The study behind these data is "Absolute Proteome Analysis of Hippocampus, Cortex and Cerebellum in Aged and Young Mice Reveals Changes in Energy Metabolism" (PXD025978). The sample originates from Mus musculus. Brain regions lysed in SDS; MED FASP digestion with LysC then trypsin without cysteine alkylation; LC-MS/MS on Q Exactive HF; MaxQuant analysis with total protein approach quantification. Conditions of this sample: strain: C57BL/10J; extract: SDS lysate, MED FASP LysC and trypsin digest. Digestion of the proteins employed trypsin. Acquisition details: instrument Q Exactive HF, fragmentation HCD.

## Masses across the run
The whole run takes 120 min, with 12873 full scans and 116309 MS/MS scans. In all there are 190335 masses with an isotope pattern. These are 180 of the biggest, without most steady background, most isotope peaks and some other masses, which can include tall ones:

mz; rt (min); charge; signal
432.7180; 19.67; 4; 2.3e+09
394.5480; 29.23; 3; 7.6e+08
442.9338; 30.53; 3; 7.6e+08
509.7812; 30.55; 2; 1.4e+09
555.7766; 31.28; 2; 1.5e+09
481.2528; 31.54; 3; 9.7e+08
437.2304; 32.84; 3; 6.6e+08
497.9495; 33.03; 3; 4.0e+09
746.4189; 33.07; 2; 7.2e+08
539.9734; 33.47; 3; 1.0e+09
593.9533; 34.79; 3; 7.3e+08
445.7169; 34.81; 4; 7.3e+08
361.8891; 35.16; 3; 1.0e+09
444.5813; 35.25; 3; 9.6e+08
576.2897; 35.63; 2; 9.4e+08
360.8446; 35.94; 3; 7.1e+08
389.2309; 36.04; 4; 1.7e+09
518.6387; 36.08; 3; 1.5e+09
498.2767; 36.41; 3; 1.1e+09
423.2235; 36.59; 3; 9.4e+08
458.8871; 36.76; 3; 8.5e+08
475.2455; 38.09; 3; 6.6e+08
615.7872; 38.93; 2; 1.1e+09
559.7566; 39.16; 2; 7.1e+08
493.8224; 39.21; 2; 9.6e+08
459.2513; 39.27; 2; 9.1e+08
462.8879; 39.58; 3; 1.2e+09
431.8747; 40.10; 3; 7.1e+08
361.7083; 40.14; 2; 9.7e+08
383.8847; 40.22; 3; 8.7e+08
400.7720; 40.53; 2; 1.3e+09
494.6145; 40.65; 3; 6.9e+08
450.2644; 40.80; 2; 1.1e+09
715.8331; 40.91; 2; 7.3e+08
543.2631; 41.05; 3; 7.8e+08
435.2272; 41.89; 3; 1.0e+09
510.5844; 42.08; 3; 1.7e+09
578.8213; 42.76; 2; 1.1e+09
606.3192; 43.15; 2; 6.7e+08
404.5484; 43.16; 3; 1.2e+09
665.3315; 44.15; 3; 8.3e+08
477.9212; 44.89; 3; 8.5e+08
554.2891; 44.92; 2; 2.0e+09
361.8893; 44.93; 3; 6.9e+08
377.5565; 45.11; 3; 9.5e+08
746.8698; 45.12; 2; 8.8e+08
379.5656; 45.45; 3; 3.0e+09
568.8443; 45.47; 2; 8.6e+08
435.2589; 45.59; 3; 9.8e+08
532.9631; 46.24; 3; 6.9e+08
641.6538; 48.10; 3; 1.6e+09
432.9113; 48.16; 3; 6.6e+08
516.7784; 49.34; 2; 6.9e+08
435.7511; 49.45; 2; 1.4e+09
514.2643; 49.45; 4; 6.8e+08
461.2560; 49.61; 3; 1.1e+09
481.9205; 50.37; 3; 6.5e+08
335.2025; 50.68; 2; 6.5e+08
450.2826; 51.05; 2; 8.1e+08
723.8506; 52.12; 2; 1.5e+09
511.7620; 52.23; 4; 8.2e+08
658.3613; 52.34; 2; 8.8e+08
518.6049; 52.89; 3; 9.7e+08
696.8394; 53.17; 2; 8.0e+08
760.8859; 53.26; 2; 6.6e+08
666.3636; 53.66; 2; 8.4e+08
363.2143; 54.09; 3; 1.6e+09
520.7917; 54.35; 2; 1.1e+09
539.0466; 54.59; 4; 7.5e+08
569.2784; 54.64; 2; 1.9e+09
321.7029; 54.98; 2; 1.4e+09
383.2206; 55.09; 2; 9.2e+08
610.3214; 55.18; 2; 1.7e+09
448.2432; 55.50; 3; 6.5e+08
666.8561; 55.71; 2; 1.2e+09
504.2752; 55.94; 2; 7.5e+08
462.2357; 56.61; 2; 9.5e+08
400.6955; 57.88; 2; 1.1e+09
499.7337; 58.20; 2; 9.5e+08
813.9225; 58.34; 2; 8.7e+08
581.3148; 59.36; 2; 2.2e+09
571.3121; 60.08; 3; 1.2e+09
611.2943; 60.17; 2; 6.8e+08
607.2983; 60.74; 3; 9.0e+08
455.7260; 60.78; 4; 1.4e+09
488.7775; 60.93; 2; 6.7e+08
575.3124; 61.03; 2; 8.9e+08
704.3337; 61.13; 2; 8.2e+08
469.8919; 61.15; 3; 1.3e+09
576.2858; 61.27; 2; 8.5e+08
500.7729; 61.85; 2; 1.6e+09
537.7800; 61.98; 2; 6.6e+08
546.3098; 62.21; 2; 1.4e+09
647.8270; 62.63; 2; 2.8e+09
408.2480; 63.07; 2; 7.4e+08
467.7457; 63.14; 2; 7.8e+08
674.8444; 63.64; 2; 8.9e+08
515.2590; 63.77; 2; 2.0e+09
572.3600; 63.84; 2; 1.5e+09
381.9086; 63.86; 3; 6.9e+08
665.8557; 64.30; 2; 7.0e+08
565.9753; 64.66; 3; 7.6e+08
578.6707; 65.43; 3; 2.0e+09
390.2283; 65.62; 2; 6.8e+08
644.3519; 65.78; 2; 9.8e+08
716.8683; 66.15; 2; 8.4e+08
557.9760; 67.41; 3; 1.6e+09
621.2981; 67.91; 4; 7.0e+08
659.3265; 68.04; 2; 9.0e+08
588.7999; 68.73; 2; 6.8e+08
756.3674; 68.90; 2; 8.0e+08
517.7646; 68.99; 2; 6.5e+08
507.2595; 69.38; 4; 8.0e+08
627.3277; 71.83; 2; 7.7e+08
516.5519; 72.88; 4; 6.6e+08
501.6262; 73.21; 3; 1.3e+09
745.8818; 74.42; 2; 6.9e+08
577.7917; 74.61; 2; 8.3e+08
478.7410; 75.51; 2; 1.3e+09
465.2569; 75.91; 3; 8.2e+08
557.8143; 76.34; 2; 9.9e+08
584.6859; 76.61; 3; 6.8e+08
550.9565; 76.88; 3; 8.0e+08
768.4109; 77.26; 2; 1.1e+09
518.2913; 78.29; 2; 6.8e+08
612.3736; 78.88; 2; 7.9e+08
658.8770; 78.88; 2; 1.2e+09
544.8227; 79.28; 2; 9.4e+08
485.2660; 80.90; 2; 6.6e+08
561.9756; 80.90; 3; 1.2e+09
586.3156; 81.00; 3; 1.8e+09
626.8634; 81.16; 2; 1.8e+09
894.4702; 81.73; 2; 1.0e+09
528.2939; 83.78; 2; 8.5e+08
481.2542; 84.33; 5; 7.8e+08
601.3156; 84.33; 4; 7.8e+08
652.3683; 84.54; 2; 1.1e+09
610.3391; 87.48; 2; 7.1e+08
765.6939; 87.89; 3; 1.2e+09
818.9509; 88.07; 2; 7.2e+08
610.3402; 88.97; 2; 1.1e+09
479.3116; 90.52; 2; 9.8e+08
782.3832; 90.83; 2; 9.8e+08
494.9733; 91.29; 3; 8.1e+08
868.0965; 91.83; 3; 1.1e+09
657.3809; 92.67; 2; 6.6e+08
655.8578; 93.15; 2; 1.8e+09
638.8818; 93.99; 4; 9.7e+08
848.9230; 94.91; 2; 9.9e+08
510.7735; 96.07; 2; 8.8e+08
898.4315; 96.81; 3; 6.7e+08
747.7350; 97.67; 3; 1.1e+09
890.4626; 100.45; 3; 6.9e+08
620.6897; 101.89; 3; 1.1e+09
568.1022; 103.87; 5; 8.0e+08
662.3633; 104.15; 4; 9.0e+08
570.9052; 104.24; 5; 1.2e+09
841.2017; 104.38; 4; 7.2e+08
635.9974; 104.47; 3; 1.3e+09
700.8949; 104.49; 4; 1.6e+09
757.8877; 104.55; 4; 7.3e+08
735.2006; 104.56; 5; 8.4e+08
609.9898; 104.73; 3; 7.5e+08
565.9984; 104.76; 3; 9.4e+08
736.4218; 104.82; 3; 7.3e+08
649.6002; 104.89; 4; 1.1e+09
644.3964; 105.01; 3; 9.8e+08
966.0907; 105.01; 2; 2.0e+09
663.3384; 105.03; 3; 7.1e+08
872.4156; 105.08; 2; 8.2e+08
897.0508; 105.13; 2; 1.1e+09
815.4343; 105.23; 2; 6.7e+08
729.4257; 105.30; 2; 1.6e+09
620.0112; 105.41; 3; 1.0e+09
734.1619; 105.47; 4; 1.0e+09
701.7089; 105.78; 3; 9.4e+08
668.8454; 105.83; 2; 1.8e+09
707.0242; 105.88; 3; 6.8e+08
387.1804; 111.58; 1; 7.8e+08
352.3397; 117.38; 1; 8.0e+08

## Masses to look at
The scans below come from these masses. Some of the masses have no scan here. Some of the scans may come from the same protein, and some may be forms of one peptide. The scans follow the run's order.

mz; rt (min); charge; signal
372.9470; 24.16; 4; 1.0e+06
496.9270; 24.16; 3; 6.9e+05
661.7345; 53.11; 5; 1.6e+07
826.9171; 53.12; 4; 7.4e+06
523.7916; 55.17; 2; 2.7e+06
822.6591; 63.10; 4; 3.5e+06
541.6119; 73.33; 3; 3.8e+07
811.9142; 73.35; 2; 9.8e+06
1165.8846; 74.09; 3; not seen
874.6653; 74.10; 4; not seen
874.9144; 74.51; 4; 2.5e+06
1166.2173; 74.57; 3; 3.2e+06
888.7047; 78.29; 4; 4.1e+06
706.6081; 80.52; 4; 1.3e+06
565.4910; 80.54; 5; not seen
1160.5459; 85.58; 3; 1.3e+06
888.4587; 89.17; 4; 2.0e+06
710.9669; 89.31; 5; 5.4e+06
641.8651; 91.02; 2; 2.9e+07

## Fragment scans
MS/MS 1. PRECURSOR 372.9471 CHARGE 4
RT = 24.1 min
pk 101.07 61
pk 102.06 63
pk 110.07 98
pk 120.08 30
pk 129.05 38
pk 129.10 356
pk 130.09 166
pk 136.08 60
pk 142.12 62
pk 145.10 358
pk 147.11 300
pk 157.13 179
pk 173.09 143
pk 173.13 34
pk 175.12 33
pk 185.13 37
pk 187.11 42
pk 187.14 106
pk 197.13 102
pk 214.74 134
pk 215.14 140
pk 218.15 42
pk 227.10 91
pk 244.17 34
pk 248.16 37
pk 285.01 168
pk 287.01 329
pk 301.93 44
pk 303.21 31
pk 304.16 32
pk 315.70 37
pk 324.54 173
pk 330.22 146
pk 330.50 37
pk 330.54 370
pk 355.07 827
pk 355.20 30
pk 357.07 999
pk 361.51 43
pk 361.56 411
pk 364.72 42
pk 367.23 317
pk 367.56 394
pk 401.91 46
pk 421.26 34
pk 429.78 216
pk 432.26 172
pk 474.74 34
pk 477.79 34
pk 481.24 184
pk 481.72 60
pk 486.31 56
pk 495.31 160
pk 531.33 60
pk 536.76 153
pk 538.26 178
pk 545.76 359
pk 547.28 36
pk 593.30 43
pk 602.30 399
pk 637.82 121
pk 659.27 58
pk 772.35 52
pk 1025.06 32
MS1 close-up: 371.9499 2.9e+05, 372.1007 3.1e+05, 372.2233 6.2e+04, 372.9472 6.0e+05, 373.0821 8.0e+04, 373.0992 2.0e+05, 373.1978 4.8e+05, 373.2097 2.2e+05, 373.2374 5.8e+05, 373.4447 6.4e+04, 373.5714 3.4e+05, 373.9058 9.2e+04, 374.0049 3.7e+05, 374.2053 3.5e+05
Leading candidate: LTALEEREN[Deamidated]ERK
How sure: 0.99
Source protein: Spectrin beta chain (Sptbn2, Q68FG2)
Identified fragments: 102.06 -> E immonium | 129.10 -> y1-H2O | 130.09 -> y1-NH3 | 147.11 -> y1 | 187.14 -> a2 | 197.13 -> b2-H2O | 215.14 -> b2 | 303.21 -> y2 | 432.26 -> y3 | 481.24 -> y7 2+ | 536.76 -> y8-H2O 2+ | 545.76 -> y8 2+ | 547.28 -> y4 | 593.30 -> y9-H2O 2+ | 602.30 -> y9 2+ | 637.82 -> y10 2+

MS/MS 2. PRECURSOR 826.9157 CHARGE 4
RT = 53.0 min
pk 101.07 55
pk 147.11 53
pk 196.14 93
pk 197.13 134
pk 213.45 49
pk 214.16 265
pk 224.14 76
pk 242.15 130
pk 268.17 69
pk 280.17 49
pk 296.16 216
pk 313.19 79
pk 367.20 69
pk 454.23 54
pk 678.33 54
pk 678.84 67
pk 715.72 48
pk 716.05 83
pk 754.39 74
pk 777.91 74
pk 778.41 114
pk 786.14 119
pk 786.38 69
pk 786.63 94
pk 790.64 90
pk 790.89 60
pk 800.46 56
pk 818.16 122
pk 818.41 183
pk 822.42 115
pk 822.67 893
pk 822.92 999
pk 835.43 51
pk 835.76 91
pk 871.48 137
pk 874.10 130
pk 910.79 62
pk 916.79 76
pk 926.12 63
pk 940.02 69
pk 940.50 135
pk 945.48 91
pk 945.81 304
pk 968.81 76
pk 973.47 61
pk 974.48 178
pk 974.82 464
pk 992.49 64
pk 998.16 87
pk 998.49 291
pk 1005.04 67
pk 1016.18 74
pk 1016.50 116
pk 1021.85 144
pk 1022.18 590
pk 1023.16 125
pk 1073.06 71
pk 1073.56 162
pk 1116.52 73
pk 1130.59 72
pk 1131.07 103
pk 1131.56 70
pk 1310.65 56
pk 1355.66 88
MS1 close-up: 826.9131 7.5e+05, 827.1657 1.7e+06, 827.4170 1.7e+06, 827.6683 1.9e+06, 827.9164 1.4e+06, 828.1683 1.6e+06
Leading candidate: QLAASSQDMIDHEHPESTRLTIRQAQVDK
How sure: 0.90
Source protein: Spectrin beta chain (Sptbn2, Q68FG2)
Identified fragments: 101.07 -> a1 | 147.11 -> y1 | 214.16 -> a2 | 224.14 -> b2-H2O | 242.15 -> b2 | 296.16 -> b3-NH3 | 313.19 -> b3 | 367.20 -> b4-NH3 | 454.23 -> b5-NH3 | 715.72 -> y18 3+ | 716.05 -> y18 3+ isotope | 822.42 -> p-H2O 4+ | 822.67 -> p-NH3 4+ | 822.92 -> p-NH3 4+ isotope | 835.43 -> y21 3+ | 835.76 -> y21 3+ isotope | 871.48 -> y15 2+ | 940.02 -> y16 2+ | 940.50 -> y8-NH3 | 945.48 -> y24 3+ | 974.48 -> y25 3+ | 974.82 -> y25 3+ isotope | 998.16 -> y26 3+ | 998.49 -> y26 3+ isotope | 1021.85 -> y27 3+ | 1073.06 -> y18 2+ | 1073.56 -> y18 2+ isotope | 1130.59 -> y19 2+

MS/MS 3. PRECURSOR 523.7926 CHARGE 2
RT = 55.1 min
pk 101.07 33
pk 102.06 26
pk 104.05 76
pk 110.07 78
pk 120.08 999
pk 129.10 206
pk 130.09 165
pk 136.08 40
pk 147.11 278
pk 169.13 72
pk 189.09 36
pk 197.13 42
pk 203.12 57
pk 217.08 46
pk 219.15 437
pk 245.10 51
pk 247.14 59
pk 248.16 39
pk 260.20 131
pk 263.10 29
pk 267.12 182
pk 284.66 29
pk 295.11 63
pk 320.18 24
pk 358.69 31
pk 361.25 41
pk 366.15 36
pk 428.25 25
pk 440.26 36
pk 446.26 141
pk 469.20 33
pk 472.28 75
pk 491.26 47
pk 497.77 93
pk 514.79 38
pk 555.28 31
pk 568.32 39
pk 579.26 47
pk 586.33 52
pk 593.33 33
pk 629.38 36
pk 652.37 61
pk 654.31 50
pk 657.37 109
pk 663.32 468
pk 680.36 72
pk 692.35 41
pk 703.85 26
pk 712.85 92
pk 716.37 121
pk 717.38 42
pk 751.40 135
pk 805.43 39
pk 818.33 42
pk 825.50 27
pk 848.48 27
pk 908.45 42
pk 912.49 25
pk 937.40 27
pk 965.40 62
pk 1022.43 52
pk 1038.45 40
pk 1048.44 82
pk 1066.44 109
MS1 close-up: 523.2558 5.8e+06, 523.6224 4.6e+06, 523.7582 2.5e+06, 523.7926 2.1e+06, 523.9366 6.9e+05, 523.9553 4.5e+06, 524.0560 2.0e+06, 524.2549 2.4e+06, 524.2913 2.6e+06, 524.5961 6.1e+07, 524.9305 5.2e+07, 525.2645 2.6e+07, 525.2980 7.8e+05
Leading candidate: QLLLDTTDK
How sure: 0.90
Source protein: Spectrin beta chain (Sptbn2, Q68FG2)
Identified fragments: 101.07 -> a1 | 129.10 -> y1-H2O | 130.09 -> y1-NH3 | 147.11 -> y1 | 514.79 -> p-H2O 2+ | 579.26 -> y5 | 692.35 -> y6 | 805.43 -> y7
Probably co-isolated: M[Oxidation]FASFPTTK [z=2] - 248.16 -> y2 | 295.11 -> b2 | 366.15 -> b3 | 446.26 -> y4 | 593.33 -> y5 | 680.36 -> y6 | 751.40 -> y7

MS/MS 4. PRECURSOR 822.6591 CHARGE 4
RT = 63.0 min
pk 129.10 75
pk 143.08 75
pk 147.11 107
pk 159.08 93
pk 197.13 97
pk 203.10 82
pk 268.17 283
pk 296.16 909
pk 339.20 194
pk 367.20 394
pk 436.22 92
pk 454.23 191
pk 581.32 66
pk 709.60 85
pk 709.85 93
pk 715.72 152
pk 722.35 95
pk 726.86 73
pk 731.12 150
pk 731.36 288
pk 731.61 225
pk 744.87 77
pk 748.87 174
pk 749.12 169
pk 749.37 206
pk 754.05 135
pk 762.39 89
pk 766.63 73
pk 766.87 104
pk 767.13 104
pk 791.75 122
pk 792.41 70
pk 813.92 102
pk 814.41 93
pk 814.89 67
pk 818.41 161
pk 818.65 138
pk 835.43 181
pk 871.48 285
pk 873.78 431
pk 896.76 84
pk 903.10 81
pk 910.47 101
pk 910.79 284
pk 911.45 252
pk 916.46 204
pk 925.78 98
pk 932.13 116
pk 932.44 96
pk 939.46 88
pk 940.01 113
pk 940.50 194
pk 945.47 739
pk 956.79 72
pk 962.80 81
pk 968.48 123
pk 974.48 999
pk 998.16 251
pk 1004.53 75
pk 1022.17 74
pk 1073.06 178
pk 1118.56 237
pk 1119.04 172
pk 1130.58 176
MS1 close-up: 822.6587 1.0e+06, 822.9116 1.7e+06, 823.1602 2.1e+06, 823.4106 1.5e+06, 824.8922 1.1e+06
Relative to scan 2, this peptide measures about 17.03 Da lighter. Recurring here: that scan's y16 2+, y18 2+, y18 3+, y19 2+, y21 3+, y24 3+, y25 3+ and y26 3+. Shifted by that mass: that scan's b3 to 296.16.
Leading candidate: [Gln->pyro-Glu]-QLAASSQDMIDHEHPESTRLTIRQAQVDK
How sure: 0.90
Source protein: Spectrin beta chain (Sptbn2, Q68FG2)
Identified fragments: 129.10 -> y1-H2O | 143.08 -> int(AA) | 147.11 -> y1 | 159.08 -> int(AS) | 197.13 -> a2 | 268.17 -> a3 | 296.16 -> b3 | 339.20 -> a4 | 367.20 -> b4 | 436.22 -> b5-H2O | 454.23 -> b5 | 581.32 -> y15 3+ | 715.72 -> y18 3+ | 748.87 -> y26 4+ | 749.12 -> y26 4+ isotope | 749.37 -> y26 4+ 2nd isotope | 754.05 -> y19 3+ | 766.63 -> y27 4+ | 766.87 -> y27 4+ isotope | 767.13 -> y27 4+ 2nd isotope | 791.75 -> y20 3+ | 818.41 -> p-NH3 4+ | 818.65 -> p-NH3 4+ isotope | 835.43 -> y21 3+ | 871.48 -> y15 2+ | 873.78 -> y22 3+ | 916.46 -> y23 3+ | 940.01 -> y16 2+ | 945.47 -> y24 3+ | 974.48 -> y25 3+ | 998.16 -> y26 3+ | 1004.53 -> y17 2+ | 1073.06 -> y18 2+ | 1130.58 -> y19 2+

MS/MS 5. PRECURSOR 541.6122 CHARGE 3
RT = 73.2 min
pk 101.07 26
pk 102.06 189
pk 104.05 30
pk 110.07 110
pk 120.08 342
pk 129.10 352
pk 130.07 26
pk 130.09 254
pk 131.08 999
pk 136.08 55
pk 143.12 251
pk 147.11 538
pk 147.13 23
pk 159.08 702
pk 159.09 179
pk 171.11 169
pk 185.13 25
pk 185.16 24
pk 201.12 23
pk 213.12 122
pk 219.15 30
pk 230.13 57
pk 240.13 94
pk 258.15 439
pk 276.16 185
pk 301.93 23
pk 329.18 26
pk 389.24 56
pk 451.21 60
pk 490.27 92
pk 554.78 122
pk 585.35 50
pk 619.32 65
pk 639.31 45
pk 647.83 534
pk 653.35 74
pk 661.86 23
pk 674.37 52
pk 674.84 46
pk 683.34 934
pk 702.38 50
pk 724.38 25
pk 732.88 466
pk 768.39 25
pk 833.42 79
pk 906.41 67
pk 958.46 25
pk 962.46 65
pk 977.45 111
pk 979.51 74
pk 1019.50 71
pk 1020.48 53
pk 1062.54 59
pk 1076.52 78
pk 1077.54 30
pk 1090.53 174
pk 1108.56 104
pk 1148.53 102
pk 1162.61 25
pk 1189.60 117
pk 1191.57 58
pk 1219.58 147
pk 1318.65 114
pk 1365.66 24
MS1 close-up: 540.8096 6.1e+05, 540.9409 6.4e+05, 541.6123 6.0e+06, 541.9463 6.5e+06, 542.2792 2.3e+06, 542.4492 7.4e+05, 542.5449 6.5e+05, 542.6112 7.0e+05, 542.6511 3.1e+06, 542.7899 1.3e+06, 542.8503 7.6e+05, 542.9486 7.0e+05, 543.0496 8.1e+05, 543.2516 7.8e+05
Leading candidate: SAVAWEERFSALEK
How sure: 0.99
Source protein: Spectrin beta chain (Sptbn2, Q68FG2)
Identified fragments: 102.06 -> E immonium | 120.08 -> F immonium | 129.10 -> y1-H2O | 130.09 -> y1-NH3 | 131.08 -> a2 | 143.12 -> int(AV-CO) | 147.11 -> y1 | 159.08 -> b2 | 159.09 -> W immonium | 171.11 -> int(AV) | 185.13 -> int(AL) | 240.13 -> b3-H2O | 258.15 -> b3 | 276.16 -> y2 | 329.18 -> b4 | 389.24 -> y3 | 490.27 -> y8 2+ | 554.78 -> y9 2+ | 639.31 -> y10-NH3 2+ | 647.83 -> y10 2+ | 674.84 -> y11-NH3 2+ | 683.34 -> y11 2+ | 724.38 -> y12-NH3 2+ | 732.88 -> y12 2+ | 768.39 -> y13 2+ | 979.51 -> y8 | 1076.52 -> b9 | 1108.56 -> y9 | 1365.66 -> y11

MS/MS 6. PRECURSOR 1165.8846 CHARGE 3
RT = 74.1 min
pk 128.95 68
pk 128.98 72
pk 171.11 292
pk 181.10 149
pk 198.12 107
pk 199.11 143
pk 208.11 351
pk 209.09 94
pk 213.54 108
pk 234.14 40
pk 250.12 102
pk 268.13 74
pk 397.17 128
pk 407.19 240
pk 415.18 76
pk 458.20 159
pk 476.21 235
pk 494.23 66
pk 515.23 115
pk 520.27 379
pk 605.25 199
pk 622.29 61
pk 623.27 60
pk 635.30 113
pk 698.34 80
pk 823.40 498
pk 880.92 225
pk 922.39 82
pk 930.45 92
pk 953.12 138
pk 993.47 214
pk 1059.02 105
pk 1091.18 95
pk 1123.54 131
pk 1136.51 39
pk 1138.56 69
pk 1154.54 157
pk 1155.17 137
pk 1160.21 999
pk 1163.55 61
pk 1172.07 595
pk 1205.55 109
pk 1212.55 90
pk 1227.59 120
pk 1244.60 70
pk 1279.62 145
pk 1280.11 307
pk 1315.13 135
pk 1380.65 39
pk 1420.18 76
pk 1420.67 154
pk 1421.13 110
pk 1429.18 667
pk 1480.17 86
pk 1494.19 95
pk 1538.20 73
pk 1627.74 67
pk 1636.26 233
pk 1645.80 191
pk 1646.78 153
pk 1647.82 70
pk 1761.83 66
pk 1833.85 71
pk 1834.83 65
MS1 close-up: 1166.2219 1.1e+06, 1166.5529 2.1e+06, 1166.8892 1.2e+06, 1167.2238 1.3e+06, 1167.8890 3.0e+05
Leading candidate: [Gln->pyro-Glu]-QPPTSEPM[Oxidation]ASQPEGSLVDGQRVPDTAWDGTQSK
How sure: 0.90
Source protein: Spectrin beta chain (Sptbn2, Q68FG2)
Identified fragments: 171.11 -> int(PT-CO) | 181.10 -> a2 | 199.11 -> int(PT) | 209.09 -> b2 | 234.14 -> y2 | 407.19 -> b4 | 415.18 -> int(PTSE) | 476.21 -> b5-H2O | 494.23 -> b5 | 520.27 -> y5 | 605.25 -> b6-H2O | 623.27 -> b6 | 635.30 -> y6 | 823.40 -> y15 2+ | 880.92 -> y16 2+ | 930.45 -> y17 2+ | 993.47 -> y9 | 1059.02 -> y20 2+ | 1123.54 -> y21 2+ | 1160.21 -> p-NH3 3+ | 1163.55 -> y22-NH3 2+ | 1172.07 -> y22 2+ | 1205.55 -> y11 | 1227.59 -> y23-NH3 2+ | 1279.62 -> y24 2+ | 1280.11 -> y24 2+ isotope | 1315.13 -> y25 2+ | 1480.17 -> b28-NH3 2+ | 1645.80 -> y15

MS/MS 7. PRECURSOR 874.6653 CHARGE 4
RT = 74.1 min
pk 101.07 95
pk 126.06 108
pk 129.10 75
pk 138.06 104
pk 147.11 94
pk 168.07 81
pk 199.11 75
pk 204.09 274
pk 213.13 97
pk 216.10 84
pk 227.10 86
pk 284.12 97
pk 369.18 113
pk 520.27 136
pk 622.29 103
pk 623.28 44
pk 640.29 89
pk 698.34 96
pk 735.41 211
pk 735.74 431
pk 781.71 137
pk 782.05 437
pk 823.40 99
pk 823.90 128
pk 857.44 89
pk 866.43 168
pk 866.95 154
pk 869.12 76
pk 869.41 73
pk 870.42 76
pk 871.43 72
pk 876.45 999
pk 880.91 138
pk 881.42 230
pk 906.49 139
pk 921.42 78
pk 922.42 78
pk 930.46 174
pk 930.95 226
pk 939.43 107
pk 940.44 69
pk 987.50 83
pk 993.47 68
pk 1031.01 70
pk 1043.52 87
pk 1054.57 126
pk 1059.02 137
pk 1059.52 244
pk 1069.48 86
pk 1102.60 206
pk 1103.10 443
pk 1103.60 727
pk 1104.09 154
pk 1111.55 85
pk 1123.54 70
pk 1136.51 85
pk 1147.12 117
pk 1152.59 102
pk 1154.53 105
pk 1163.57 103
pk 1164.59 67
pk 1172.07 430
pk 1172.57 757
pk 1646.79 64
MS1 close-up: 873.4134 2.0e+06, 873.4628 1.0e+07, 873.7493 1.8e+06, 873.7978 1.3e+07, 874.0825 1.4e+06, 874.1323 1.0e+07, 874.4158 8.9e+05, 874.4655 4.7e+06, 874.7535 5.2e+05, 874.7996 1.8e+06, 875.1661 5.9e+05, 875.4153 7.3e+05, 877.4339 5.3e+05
The same neutral mass as scan 6, at another charge and at about the same time. Shared peaks include that scan's y5, y9, y15 2+, y16 2+, y17 2+, y20 2+, y21 2+ and y22 2+.
Leading candidate: [Gln->pyro-Glu]-QPPTSEPM[Oxidation]ASQPEGSLVDGQRVPDTAWDGTQSK
How sure: 0.90
Source protein: Spectrin beta chain (Sptbn2, Q68FG2)
Identified fragments: 101.07 -> Q immonium | 129.10 -> y1-H2O | 147.11 -> y1 | 520.27 -> y5 | 781.71 -> y22 3+ | 823.40 -> y15 2+ | 823.90 -> y15 2+ isotope | 880.91 -> y16 2+ | 881.42 -> y16 2+ isotope | 930.46 -> y17 2+ | 930.95 -> y17 2+ isotope | 993.47 -> y9 | 1059.02 -> y20 2+ | 1059.52 -> y20 2+ isotope | 1123.54 -> y21 2+ | 1163.57 -> y22-NH3 2+ | 1172.07 -> y22 2+ | 1172.57 -> y22 2+ isotope

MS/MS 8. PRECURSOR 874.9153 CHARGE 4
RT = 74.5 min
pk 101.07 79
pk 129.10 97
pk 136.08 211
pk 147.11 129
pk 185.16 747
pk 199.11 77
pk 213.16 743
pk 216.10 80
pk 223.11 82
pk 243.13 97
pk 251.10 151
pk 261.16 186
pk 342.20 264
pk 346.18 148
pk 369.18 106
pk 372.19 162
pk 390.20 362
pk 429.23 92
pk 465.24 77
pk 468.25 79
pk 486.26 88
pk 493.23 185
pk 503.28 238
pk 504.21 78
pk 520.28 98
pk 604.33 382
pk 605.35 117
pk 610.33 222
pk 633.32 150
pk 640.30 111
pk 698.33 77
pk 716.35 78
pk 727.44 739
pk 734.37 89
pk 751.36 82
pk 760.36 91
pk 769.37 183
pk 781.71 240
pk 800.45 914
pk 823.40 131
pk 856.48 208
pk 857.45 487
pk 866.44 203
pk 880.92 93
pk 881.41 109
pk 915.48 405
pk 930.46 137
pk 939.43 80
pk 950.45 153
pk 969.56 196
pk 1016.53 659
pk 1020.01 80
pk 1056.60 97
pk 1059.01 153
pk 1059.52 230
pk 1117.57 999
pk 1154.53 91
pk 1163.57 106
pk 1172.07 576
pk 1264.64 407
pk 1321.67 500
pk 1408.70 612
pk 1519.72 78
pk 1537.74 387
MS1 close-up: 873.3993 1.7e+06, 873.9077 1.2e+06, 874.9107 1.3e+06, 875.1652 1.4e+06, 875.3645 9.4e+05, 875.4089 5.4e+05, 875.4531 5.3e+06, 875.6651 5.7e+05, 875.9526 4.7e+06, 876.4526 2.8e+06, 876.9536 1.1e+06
Relative to scan 7, the neutral mass is about 1.00 Da heavier. The peaks in common include that scan's y1, y5, y15 2+, y16 2+, y17 2+, y20 2+, y22 2+ and y22 3+.
Leading candidate: QPPTSEPMASQPEGSLVDGQRVPDTAWDGTQSK
How sure: 0.90
Source protein: Spectrin beta chain (Sptbn2, Q68FG2)
Identified fragments: 101.07 -> a1 | 129.10 -> y1-H2O | 147.11 -> y1 | 520.28 -> y5 | 640.30 -> b6 | 781.71 -> y22 3+ | 823.40 -> y15 2+ | 880.92 -> y16 2+ | 881.41 -> y16 2+ isotope | 930.46 -> y17 2+ | 939.43 -> b9 | 1059.01 -> y20 2+ | 1154.53 -> b11 | 1163.57 -> y22-NH3 2+ | 1172.07 -> y22 2+
Probably co-isolated: LVESGFTTDPVTIENK [z=2] - 213.16 -> b2 | 261.16 -> y2 | 342.20 -> b3 | 390.20 -> y3 | 429.23 -> b4 | 503.28 -> y4 | 604.33 -> y5 | 633.32 -> b6 | 734.37 -> b7 | 800.45 -> y7 | 915.48 -> y8 | 950.45 -> b9 | 1016.53 -> y9 | 1117.57 -> y10 | 1264.64 -> y11 | 1321.67 -> y12 | 1408.70 -> y13 | 1537.74 -> y14

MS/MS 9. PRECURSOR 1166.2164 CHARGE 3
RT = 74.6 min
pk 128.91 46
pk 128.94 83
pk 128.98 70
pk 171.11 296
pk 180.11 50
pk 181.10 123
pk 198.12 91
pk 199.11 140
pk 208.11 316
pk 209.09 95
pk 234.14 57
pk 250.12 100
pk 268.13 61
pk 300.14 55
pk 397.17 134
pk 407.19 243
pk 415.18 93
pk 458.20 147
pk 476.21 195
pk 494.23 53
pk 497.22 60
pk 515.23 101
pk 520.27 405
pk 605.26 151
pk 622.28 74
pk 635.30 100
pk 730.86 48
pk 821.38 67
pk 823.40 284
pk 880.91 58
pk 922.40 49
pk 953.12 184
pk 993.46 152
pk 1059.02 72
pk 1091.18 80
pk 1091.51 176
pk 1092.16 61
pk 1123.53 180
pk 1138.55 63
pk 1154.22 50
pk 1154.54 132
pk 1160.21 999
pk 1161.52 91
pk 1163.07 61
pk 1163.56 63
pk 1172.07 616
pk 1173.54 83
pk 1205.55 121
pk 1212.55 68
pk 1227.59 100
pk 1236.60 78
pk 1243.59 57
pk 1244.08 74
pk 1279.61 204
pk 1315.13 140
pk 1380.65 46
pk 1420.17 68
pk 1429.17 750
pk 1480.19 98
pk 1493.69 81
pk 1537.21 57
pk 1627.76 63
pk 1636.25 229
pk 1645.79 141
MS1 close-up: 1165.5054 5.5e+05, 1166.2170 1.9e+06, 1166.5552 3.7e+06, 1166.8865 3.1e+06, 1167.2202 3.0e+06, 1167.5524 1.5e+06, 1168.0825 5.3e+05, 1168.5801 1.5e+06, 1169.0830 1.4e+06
The same neutral mass as scan 8, at another charge and at about the same time. Recurring here: that scan's y5, y15 2+, y16 2+, y20 2+ and y22 2+.
Leading candidate: QPPTSEPMASQPEGSLVDGQRVPDTAWDGTQSK
How sure: 0.99
Source protein: Spectrin beta chain (Sptbn2, Q68FG2)
Identified fragments: 171.11 -> int(PT-CO) | 181.10 -> int(PT-H2O) | 198.12 -> a2 | 199.11 -> int(PT) | 208.11 -> b2-H2O | 209.09 -> b2-NH3 | 234.14 -> y2 | 300.14 -> int(PMA) | 407.19 -> b4-NH3 | 415.18 -> int(PTSE) | 494.23 -> b5-NH3 | 515.23 -> int(PMASQ) | 520.27 -> y5 | 622.28 -> b6-H2O | 635.30 -> y6 | 730.86 -> y13 2+ | 821.38 -> y7 | 823.40 -> y15 2+ | 880.91 -> y16 2+ | 922.40 -> b9-NH3 | 993.46 -> y9 | 1059.02 -> y20 2+ | 1091.18 -> y31 3+ | 1091.51 -> y31 3+ isotope | 1123.53 -> y21 2+ | 1160.21 -> p-H2O 3+ | 1163.07 -> y22-H2O 2+ | 1163.56 -> y22-NH3 2+ | 1172.07 -> y22 2+ | 1205.55 -> y11 | 1227.59 -> y23-NH3 2+ | 1243.59 -> b24-H2O 2+ | 1244.08 -> b24-NH3 2+ | 1279.61 -> y24 2+ | 1315.13 -> y25 2+ | 1380.65 -> y26 2+ | 1420.17 -> y27-H2O 2+ | 1429.17 -> y27 2+ | 1480.19 -> b28-H2O 2+ | 1493.69 -> y28 2+ | 1537.21 -> y29 2+ | 1636.25 -> y31 2+ | 1645.79 -> y15

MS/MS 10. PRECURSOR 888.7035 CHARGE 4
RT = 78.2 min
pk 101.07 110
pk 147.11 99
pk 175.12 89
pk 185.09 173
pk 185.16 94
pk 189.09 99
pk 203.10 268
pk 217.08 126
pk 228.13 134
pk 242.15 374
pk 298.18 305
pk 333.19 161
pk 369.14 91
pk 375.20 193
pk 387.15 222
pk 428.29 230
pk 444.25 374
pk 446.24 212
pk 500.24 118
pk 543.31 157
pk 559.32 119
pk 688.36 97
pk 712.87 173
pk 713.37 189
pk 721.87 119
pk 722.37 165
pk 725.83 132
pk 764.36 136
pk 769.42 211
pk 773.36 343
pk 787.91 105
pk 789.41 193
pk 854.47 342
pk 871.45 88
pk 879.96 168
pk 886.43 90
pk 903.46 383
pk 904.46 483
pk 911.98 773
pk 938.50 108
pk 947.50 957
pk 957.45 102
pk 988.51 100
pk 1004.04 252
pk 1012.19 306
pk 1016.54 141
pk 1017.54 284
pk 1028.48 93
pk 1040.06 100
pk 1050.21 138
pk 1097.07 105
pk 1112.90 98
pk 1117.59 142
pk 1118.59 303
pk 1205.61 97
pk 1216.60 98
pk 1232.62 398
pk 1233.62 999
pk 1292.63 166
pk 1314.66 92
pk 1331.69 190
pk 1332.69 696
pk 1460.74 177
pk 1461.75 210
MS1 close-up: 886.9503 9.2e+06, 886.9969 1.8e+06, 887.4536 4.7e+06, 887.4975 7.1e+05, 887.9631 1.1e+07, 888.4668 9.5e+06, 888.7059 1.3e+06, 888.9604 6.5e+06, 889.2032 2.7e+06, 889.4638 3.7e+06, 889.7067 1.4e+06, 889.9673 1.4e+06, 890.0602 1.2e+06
Leading candidate: DTSTIGQERVDSANALAN[Deamidated]GLIAGGHAARATVAEWK
How sure: 0.90
Source protein: Spectrin beta chain (Sptbn2, Q68FG2)
Identified fragments: 101.07 -> Q immonium | 147.11 -> y1 | 189.09 -> a2 | 217.08 -> b2 | 242.15 -> int(IAG) | 333.19 -> y2 | 387.15 -> b4-H2O | 500.24 -> b5-H2O | 712.87 -> y14 2+ | 713.37 -> y14 2+ isotope | 764.36 -> b15-H2O 2+ | 769.42 -> y15 2+ | 773.36 -> b15 2+ | 854.47 -> y17 2+ | 911.98 -> y18 2+ | 938.50 -> y19-H2O 2+ | 947.50 -> y19 2+ | 1004.04 -> y20 2+ | 1012.19 -> y30 3+ | 1216.60 -> b25-H2O 2+ | 1460.74 -> b30 2+

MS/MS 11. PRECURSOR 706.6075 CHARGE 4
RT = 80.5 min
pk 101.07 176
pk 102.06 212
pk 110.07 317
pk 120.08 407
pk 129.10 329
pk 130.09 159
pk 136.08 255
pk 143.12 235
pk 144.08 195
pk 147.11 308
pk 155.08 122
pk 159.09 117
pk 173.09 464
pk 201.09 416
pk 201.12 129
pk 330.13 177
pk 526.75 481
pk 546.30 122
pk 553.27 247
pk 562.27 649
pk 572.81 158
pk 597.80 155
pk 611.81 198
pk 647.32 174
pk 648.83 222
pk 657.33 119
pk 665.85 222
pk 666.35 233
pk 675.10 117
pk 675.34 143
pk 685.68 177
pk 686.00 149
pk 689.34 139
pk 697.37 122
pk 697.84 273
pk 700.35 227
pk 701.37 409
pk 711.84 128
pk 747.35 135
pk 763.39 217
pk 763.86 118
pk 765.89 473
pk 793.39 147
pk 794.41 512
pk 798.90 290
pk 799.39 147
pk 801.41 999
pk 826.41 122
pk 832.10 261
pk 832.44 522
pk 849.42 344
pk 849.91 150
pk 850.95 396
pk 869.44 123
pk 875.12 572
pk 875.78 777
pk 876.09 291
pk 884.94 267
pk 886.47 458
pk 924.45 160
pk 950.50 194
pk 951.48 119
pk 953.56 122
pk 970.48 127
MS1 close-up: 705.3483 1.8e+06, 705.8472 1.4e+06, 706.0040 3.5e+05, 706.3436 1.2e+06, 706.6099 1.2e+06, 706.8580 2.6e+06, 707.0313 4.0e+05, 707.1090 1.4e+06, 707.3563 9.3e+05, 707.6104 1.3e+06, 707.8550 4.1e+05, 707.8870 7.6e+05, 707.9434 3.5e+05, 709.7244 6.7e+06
Leading candidate: AEEIGRHMQAVAEAWAQLQGSSAARR
How sure: 0.99
Source protein: Spectrin beta chain (Sptbn2, Q68FG2)
Identified fragments: 101.07 -> Q immonium | 102.06 -> E immonium | 110.07 -> H immonium | 159.09 -> W immonium | 173.09 -> a2 | 201.09 -> b2 | 330.13 -> b3 | 526.75 -> b9 2+ | 553.27 -> b10-H2O 2+ | 562.27 -> b10 2+ | 572.81 -> y11 2+ | 611.81 -> b11 2+ | 647.32 -> b12 2+ | 657.33 -> y12-NH3 2+ | 665.85 -> y12 2+ | 666.35 -> y12 2+ isotope | 701.37 -> y13 2+ | 711.84 -> b13 2+ | 747.35 -> b14 2+ | 765.89 -> y14 2+ | 793.39 -> b7 | 794.41 -> y22 3+ | 801.41 -> y15 2+ | 832.10 -> y23 3+ | 832.44 -> y8 | 850.95 -> y16 2+ | 875.12 -> y24 3+ | 886.47 -> y17 2+ | 924.45 -> b8 | 950.50 -> y18 2+

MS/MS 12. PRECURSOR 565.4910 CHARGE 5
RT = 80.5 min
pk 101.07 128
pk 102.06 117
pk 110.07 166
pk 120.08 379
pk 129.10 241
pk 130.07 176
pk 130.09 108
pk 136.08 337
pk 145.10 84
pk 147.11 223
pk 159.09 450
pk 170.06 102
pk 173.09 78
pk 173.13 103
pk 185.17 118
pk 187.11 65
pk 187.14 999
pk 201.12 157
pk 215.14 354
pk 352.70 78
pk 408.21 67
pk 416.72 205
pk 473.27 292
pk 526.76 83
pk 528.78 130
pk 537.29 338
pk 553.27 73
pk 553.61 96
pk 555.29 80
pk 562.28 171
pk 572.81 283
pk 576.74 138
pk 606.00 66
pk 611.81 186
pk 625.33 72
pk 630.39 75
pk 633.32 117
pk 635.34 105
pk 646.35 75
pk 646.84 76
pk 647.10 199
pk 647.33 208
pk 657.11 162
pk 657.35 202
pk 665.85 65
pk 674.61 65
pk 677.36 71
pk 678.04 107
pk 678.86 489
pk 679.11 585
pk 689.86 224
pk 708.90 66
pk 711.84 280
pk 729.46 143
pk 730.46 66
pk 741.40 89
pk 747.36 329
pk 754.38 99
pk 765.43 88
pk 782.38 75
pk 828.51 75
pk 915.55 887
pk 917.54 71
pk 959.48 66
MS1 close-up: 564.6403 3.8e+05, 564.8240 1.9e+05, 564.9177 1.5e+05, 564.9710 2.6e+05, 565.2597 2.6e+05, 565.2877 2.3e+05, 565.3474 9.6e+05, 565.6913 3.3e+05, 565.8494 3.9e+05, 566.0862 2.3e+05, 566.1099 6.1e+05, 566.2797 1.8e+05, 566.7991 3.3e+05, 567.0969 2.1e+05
Same neutral mass as scan 11, at another charge and at about the same time. The peaks in common include scan 11's b9 2+, b10 2+, b11 2+, b12 2+, b13 2+, b14 2+, y11 2+ and y12 2+.
Leading candidate: AEEIGRHMQAVAEAWAQLQGSSAARR
How sure: 0.90
Source protein: Spectrin beta chain (Sptbn2, Q68FG2)
Identified fragments: 101.07 -> Q immonium | 102.06 -> E immonium | 110.07 -> H immonium | 159.09 -> W immonium | 173.09 -> a2 | 352.70 -> y7 2+ | 408.21 -> b11 3+ | 416.72 -> y8 2+ | 473.27 -> y9 2+ | 526.76 -> b9 2+ | 528.78 -> y10-NH3 2+ | 537.29 -> y10 2+ | 553.27 -> b10-H2O 2+ | 562.28 -> b10 2+ | 572.81 -> y11 2+ | 611.81 -> b11 2+ | 647.33 -> b12 2+ | 657.35 -> y12-NH3 2+ | 665.85 -> y12 2+ | 711.84 -> b13 2+ | 747.36 -> b14 2+

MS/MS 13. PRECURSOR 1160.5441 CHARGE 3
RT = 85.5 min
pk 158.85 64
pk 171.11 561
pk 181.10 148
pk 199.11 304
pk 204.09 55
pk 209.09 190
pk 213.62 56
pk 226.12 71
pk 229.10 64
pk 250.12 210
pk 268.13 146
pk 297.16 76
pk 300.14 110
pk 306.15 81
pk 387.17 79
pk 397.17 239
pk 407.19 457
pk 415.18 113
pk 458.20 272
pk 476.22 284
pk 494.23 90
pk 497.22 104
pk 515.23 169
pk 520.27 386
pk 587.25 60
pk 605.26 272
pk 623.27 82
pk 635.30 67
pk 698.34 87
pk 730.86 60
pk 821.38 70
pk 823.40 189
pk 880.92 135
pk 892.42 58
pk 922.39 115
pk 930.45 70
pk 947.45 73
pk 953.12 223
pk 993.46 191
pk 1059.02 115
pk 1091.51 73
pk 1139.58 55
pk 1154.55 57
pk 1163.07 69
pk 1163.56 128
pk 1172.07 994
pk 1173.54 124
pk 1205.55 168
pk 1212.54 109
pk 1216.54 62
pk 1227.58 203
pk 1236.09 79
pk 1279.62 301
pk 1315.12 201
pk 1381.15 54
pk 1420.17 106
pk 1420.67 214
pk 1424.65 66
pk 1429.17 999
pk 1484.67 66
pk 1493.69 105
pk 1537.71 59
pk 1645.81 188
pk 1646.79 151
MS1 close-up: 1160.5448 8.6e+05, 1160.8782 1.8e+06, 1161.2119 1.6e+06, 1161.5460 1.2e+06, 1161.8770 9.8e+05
Compared with scan 6, the neutral mass is about 16.02 Da lighter. The peaks in common include that scan's y15, y15 2+, y16 2+, y17 2+, y20 2+, y22 2+, y24 2+ and y25 2+.
Leading candidate: [Gln->pyro-Glu]-QPPTSEPMASQPEGSLVDGQRVPDTAWDGTQSK
How sure: 0.99
Source protein: Spectrin beta chain (Sptbn2, Q68FG2)
Identified fragments: 171.11 -> int(PT-CO) | 181.10 -> a2 | 199.11 -> int(PT) | 209.09 -> b2 | 226.12 -> int(QP) | 229.10 -> int(PM) | 300.14 -> int(PMA) | 306.15 -> b3 | 387.17 -> int(PMAS) | 407.19 -> b4 | 415.18 -> int(PTSE) | 476.22 -> b5-H2O | 494.23 -> b5 | 515.23 -> int(PMASQ) | 520.27 -> y5 | 605.26 -> b6-H2O | 623.27 -> b6 | 635.30 -> y6 | 730.86 -> y13 2+ | 821.38 -> y7 | 823.40 -> y15 2+ | 880.92 -> y16 2+ | 892.42 -> y8 | 922.39 -> b9 | 930.45 -> y17 2+ | 993.46 -> y9 | 1059.02 -> y20 2+ | 1154.55 -> p-H2O 3+ | 1163.07 -> y22-H2O 2+ | 1163.56 -> y22-NH3 2+ | 1172.07 -> y22 2+ | 1205.55 -> y11 | 1216.54 -> b12-H2O | 1227.58 -> y23-NH3 2+ | 1236.09 -> y23 2+ | 1279.62 -> y24 2+ | 1315.12 -> y25 2+ | 1420.17 -> y27-H2O 2+ | 1420.67 -> y27-NH3 2+ | 1429.17 -> y27 2+ | 1493.69 -> y28 2+ | 1645.81 -> y15

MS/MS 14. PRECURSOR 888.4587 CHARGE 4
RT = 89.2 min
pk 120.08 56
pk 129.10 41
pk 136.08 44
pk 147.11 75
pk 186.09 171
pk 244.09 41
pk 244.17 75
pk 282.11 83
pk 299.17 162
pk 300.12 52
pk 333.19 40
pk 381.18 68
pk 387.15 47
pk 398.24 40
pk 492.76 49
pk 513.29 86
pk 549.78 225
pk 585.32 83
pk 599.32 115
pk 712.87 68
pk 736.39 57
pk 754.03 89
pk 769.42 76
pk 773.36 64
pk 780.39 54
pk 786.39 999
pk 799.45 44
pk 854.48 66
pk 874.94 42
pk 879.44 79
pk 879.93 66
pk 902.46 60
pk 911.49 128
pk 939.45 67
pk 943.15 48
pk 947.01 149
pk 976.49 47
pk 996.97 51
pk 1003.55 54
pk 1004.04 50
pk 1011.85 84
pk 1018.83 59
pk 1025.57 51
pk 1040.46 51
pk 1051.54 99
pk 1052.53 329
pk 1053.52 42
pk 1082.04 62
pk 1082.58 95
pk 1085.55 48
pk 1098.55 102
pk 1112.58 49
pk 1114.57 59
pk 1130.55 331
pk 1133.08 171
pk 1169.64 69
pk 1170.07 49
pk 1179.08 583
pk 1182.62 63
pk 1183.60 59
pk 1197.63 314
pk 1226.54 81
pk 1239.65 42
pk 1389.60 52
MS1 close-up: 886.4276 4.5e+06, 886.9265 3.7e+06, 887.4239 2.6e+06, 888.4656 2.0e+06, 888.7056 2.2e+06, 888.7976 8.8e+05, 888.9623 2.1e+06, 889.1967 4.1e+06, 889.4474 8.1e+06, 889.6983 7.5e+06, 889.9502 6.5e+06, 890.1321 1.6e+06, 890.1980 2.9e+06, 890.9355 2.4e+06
Compared with scan 10, the neutral mass is about 0.98 Da lighter. The peaks in common include scan 10's b15 2+, y1, y2, y14 2+, y15 2+ and y17 2+. Shifted by that mass, divided by the ion's charge: scan 10's y18 2+ to 911.49, y19 2+ to 947.01, y20 2+ to 1003.55, y30 3+ to 1011.85.
Leading candidate: DTSTIGQERVDSANALANGLIAGGHAARATVAEWK
How sure: 0.90
Source protein: Spectrin beta chain (Sptbn2, Q68FG2)
Identified fragments: 129.10 -> y1-H2O | 147.11 -> y1 | 333.19 -> y2 | 387.15 -> b4-H2O | 712.87 -> y14 2+ | 769.42 -> y15 2+ | 773.36 -> b15 2+ | 854.48 -> y17 2+ | 911.49 -> y18 2+ | 947.01 -> y19 2+ | 1003.55 -> y20 2+ | 1011.85 -> y30 3+ | 1239.65 -> y11
Probably co-isolated: DPSVTQVTRNVPPGLDEYNPFSDSRTPPPGSVK [z=4] - 300.12 -> b3 | 1025.57 -> y10 | 1098.55 -> b10 | 1197.63 -> b11

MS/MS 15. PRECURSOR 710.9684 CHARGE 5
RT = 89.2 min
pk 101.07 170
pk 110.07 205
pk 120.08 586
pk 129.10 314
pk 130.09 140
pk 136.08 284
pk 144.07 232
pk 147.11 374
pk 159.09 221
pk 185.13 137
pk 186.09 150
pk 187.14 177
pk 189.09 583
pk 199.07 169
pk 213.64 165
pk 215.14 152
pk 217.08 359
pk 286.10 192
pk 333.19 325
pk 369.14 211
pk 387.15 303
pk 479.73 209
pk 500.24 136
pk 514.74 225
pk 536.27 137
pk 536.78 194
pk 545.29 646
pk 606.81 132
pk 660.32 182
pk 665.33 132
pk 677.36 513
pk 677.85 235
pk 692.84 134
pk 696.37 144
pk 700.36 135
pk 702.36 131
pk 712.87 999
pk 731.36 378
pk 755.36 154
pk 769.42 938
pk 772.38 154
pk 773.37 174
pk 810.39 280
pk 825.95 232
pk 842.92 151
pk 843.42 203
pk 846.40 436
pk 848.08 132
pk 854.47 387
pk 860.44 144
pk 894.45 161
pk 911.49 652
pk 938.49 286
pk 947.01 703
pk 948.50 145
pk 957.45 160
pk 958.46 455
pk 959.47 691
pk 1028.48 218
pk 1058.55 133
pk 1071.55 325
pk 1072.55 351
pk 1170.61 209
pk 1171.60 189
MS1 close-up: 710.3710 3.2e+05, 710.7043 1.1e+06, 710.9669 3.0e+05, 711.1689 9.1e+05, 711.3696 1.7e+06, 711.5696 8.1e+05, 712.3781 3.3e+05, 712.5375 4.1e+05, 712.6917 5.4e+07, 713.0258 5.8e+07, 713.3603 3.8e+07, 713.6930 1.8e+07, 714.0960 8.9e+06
The same neutral mass as scan 14, in a different charge state and at about the same time. Shared peaks include scan 14's b15 2+, y1, y2, y14 2+, y15 2+, y17 2+, y18 2+ and y19 2+.
Leading candidate: DTSTIGQERVDSANALANGLIAGGHAARATVAEWK
How sure: 0.90
Source protein: Spectrin beta chain (Sptbn2, Q68FG2)
Identified fragments: 101.07 -> Q immonium | 110.07 -> H immonium | 129.10 -> y1-H2O | 130.09 -> y1-NH3 | 147.11 -> y1 | 159.09 -> W immonium | 185.13 -> int(AL) | 186.09 -> int(GQ) | 187.14 -> int(TI-CO) | 189.09 -> a2 | 199.07 -> b2-H2O | 215.14 -> int(TI) | 217.08 -> b2 | 286.10 -> b3-H2O | 333.19 -> y2 | 387.15 -> b4-H2O | 500.24 -> b5-H2O | 677.36 -> y13 2+ | 712.87 -> y14 2+ | 769.42 -> y15 2+ | 773.37 -> b15 2+ | 825.95 -> y16 2+ | 854.47 -> y17 2+ | 911.49 -> y18 2+ | 938.49 -> y19-NH3 2+ | 947.01 -> y19 2+

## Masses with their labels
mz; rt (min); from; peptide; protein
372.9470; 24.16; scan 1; LTALEEREN[Deamidated]ERK; Sptbn2
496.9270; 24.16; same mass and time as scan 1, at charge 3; LTALEEREN[Deamidated]ERK; Sptbn2
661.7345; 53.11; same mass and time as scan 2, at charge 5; QLAASSQDMIDHEHPESTRLTIRQAQVDK; Sptbn2
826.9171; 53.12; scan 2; QLAASSQDMIDHEHPESTRLTIRQAQVDK; Sptbn2
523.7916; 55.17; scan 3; QLLLDTTDK; Sptbn2
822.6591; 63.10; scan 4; [Gln->pyro-Glu]-QLAASSQDMIDHEHPESTRLTIRQAQVDK; Sptbn2
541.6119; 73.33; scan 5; SAVAWEERFSALEK; Sptbn2
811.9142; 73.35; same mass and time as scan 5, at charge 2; SAVAWEERFSALEK; Sptbn2
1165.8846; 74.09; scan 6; [Gln->pyro-Glu]-QPPTSEPM[Oxidation]ASQPEGSLVDGQRVPDTAWDGTQSK; Sptbn2
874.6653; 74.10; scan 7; [Gln->pyro-Glu]-QPPTSEPM[Oxidation]ASQPEGSLVDGQRVPDTAWDGTQSK; Sptbn2
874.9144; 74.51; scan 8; QPPTSEPMASQPEGSLVDGQRVPDTAWDGTQSK; Sptbn2
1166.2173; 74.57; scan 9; QPPTSEPMASQPEGSLVDGQRVPDTAWDGTQSK; Sptbn2
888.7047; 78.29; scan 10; DTSTIGQERVDSANALAN[Deamidated]GLIAGGHAARATVAEWK; Sptbn2
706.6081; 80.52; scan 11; AEEIGRHMQAVAEAWAQLQGSSAARR; Sptbn2
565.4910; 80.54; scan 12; AEEIGRHMQAVAEAWAQLQGSSAARR; Sptbn2
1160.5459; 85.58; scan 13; [Gln->pyro-Glu]-QPPTSEPMASQPEGSLVDGQRVPDTAWDGTQSK; Sptbn2
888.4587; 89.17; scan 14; DTSTIGQERVDSANALANGLIAGGHAARATVAEWK; Sptbn2
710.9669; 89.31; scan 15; DTSTIGQERVDSANALANGLIAGGHAARATVAEWK; Sptbn2
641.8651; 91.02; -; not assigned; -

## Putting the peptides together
- Scans 1, 2, 3, 4, 5, 6, 7, 8, 9, 10, 11, 12, 13, 14 and 15: 7 peptides of Spectrin beta chain (Sptbn2, Q68FG2). These scans cover residues 1646-1674, 1742-1776, 1875-1909, 2061-2086 and 2097-2129 of its 2388 residues.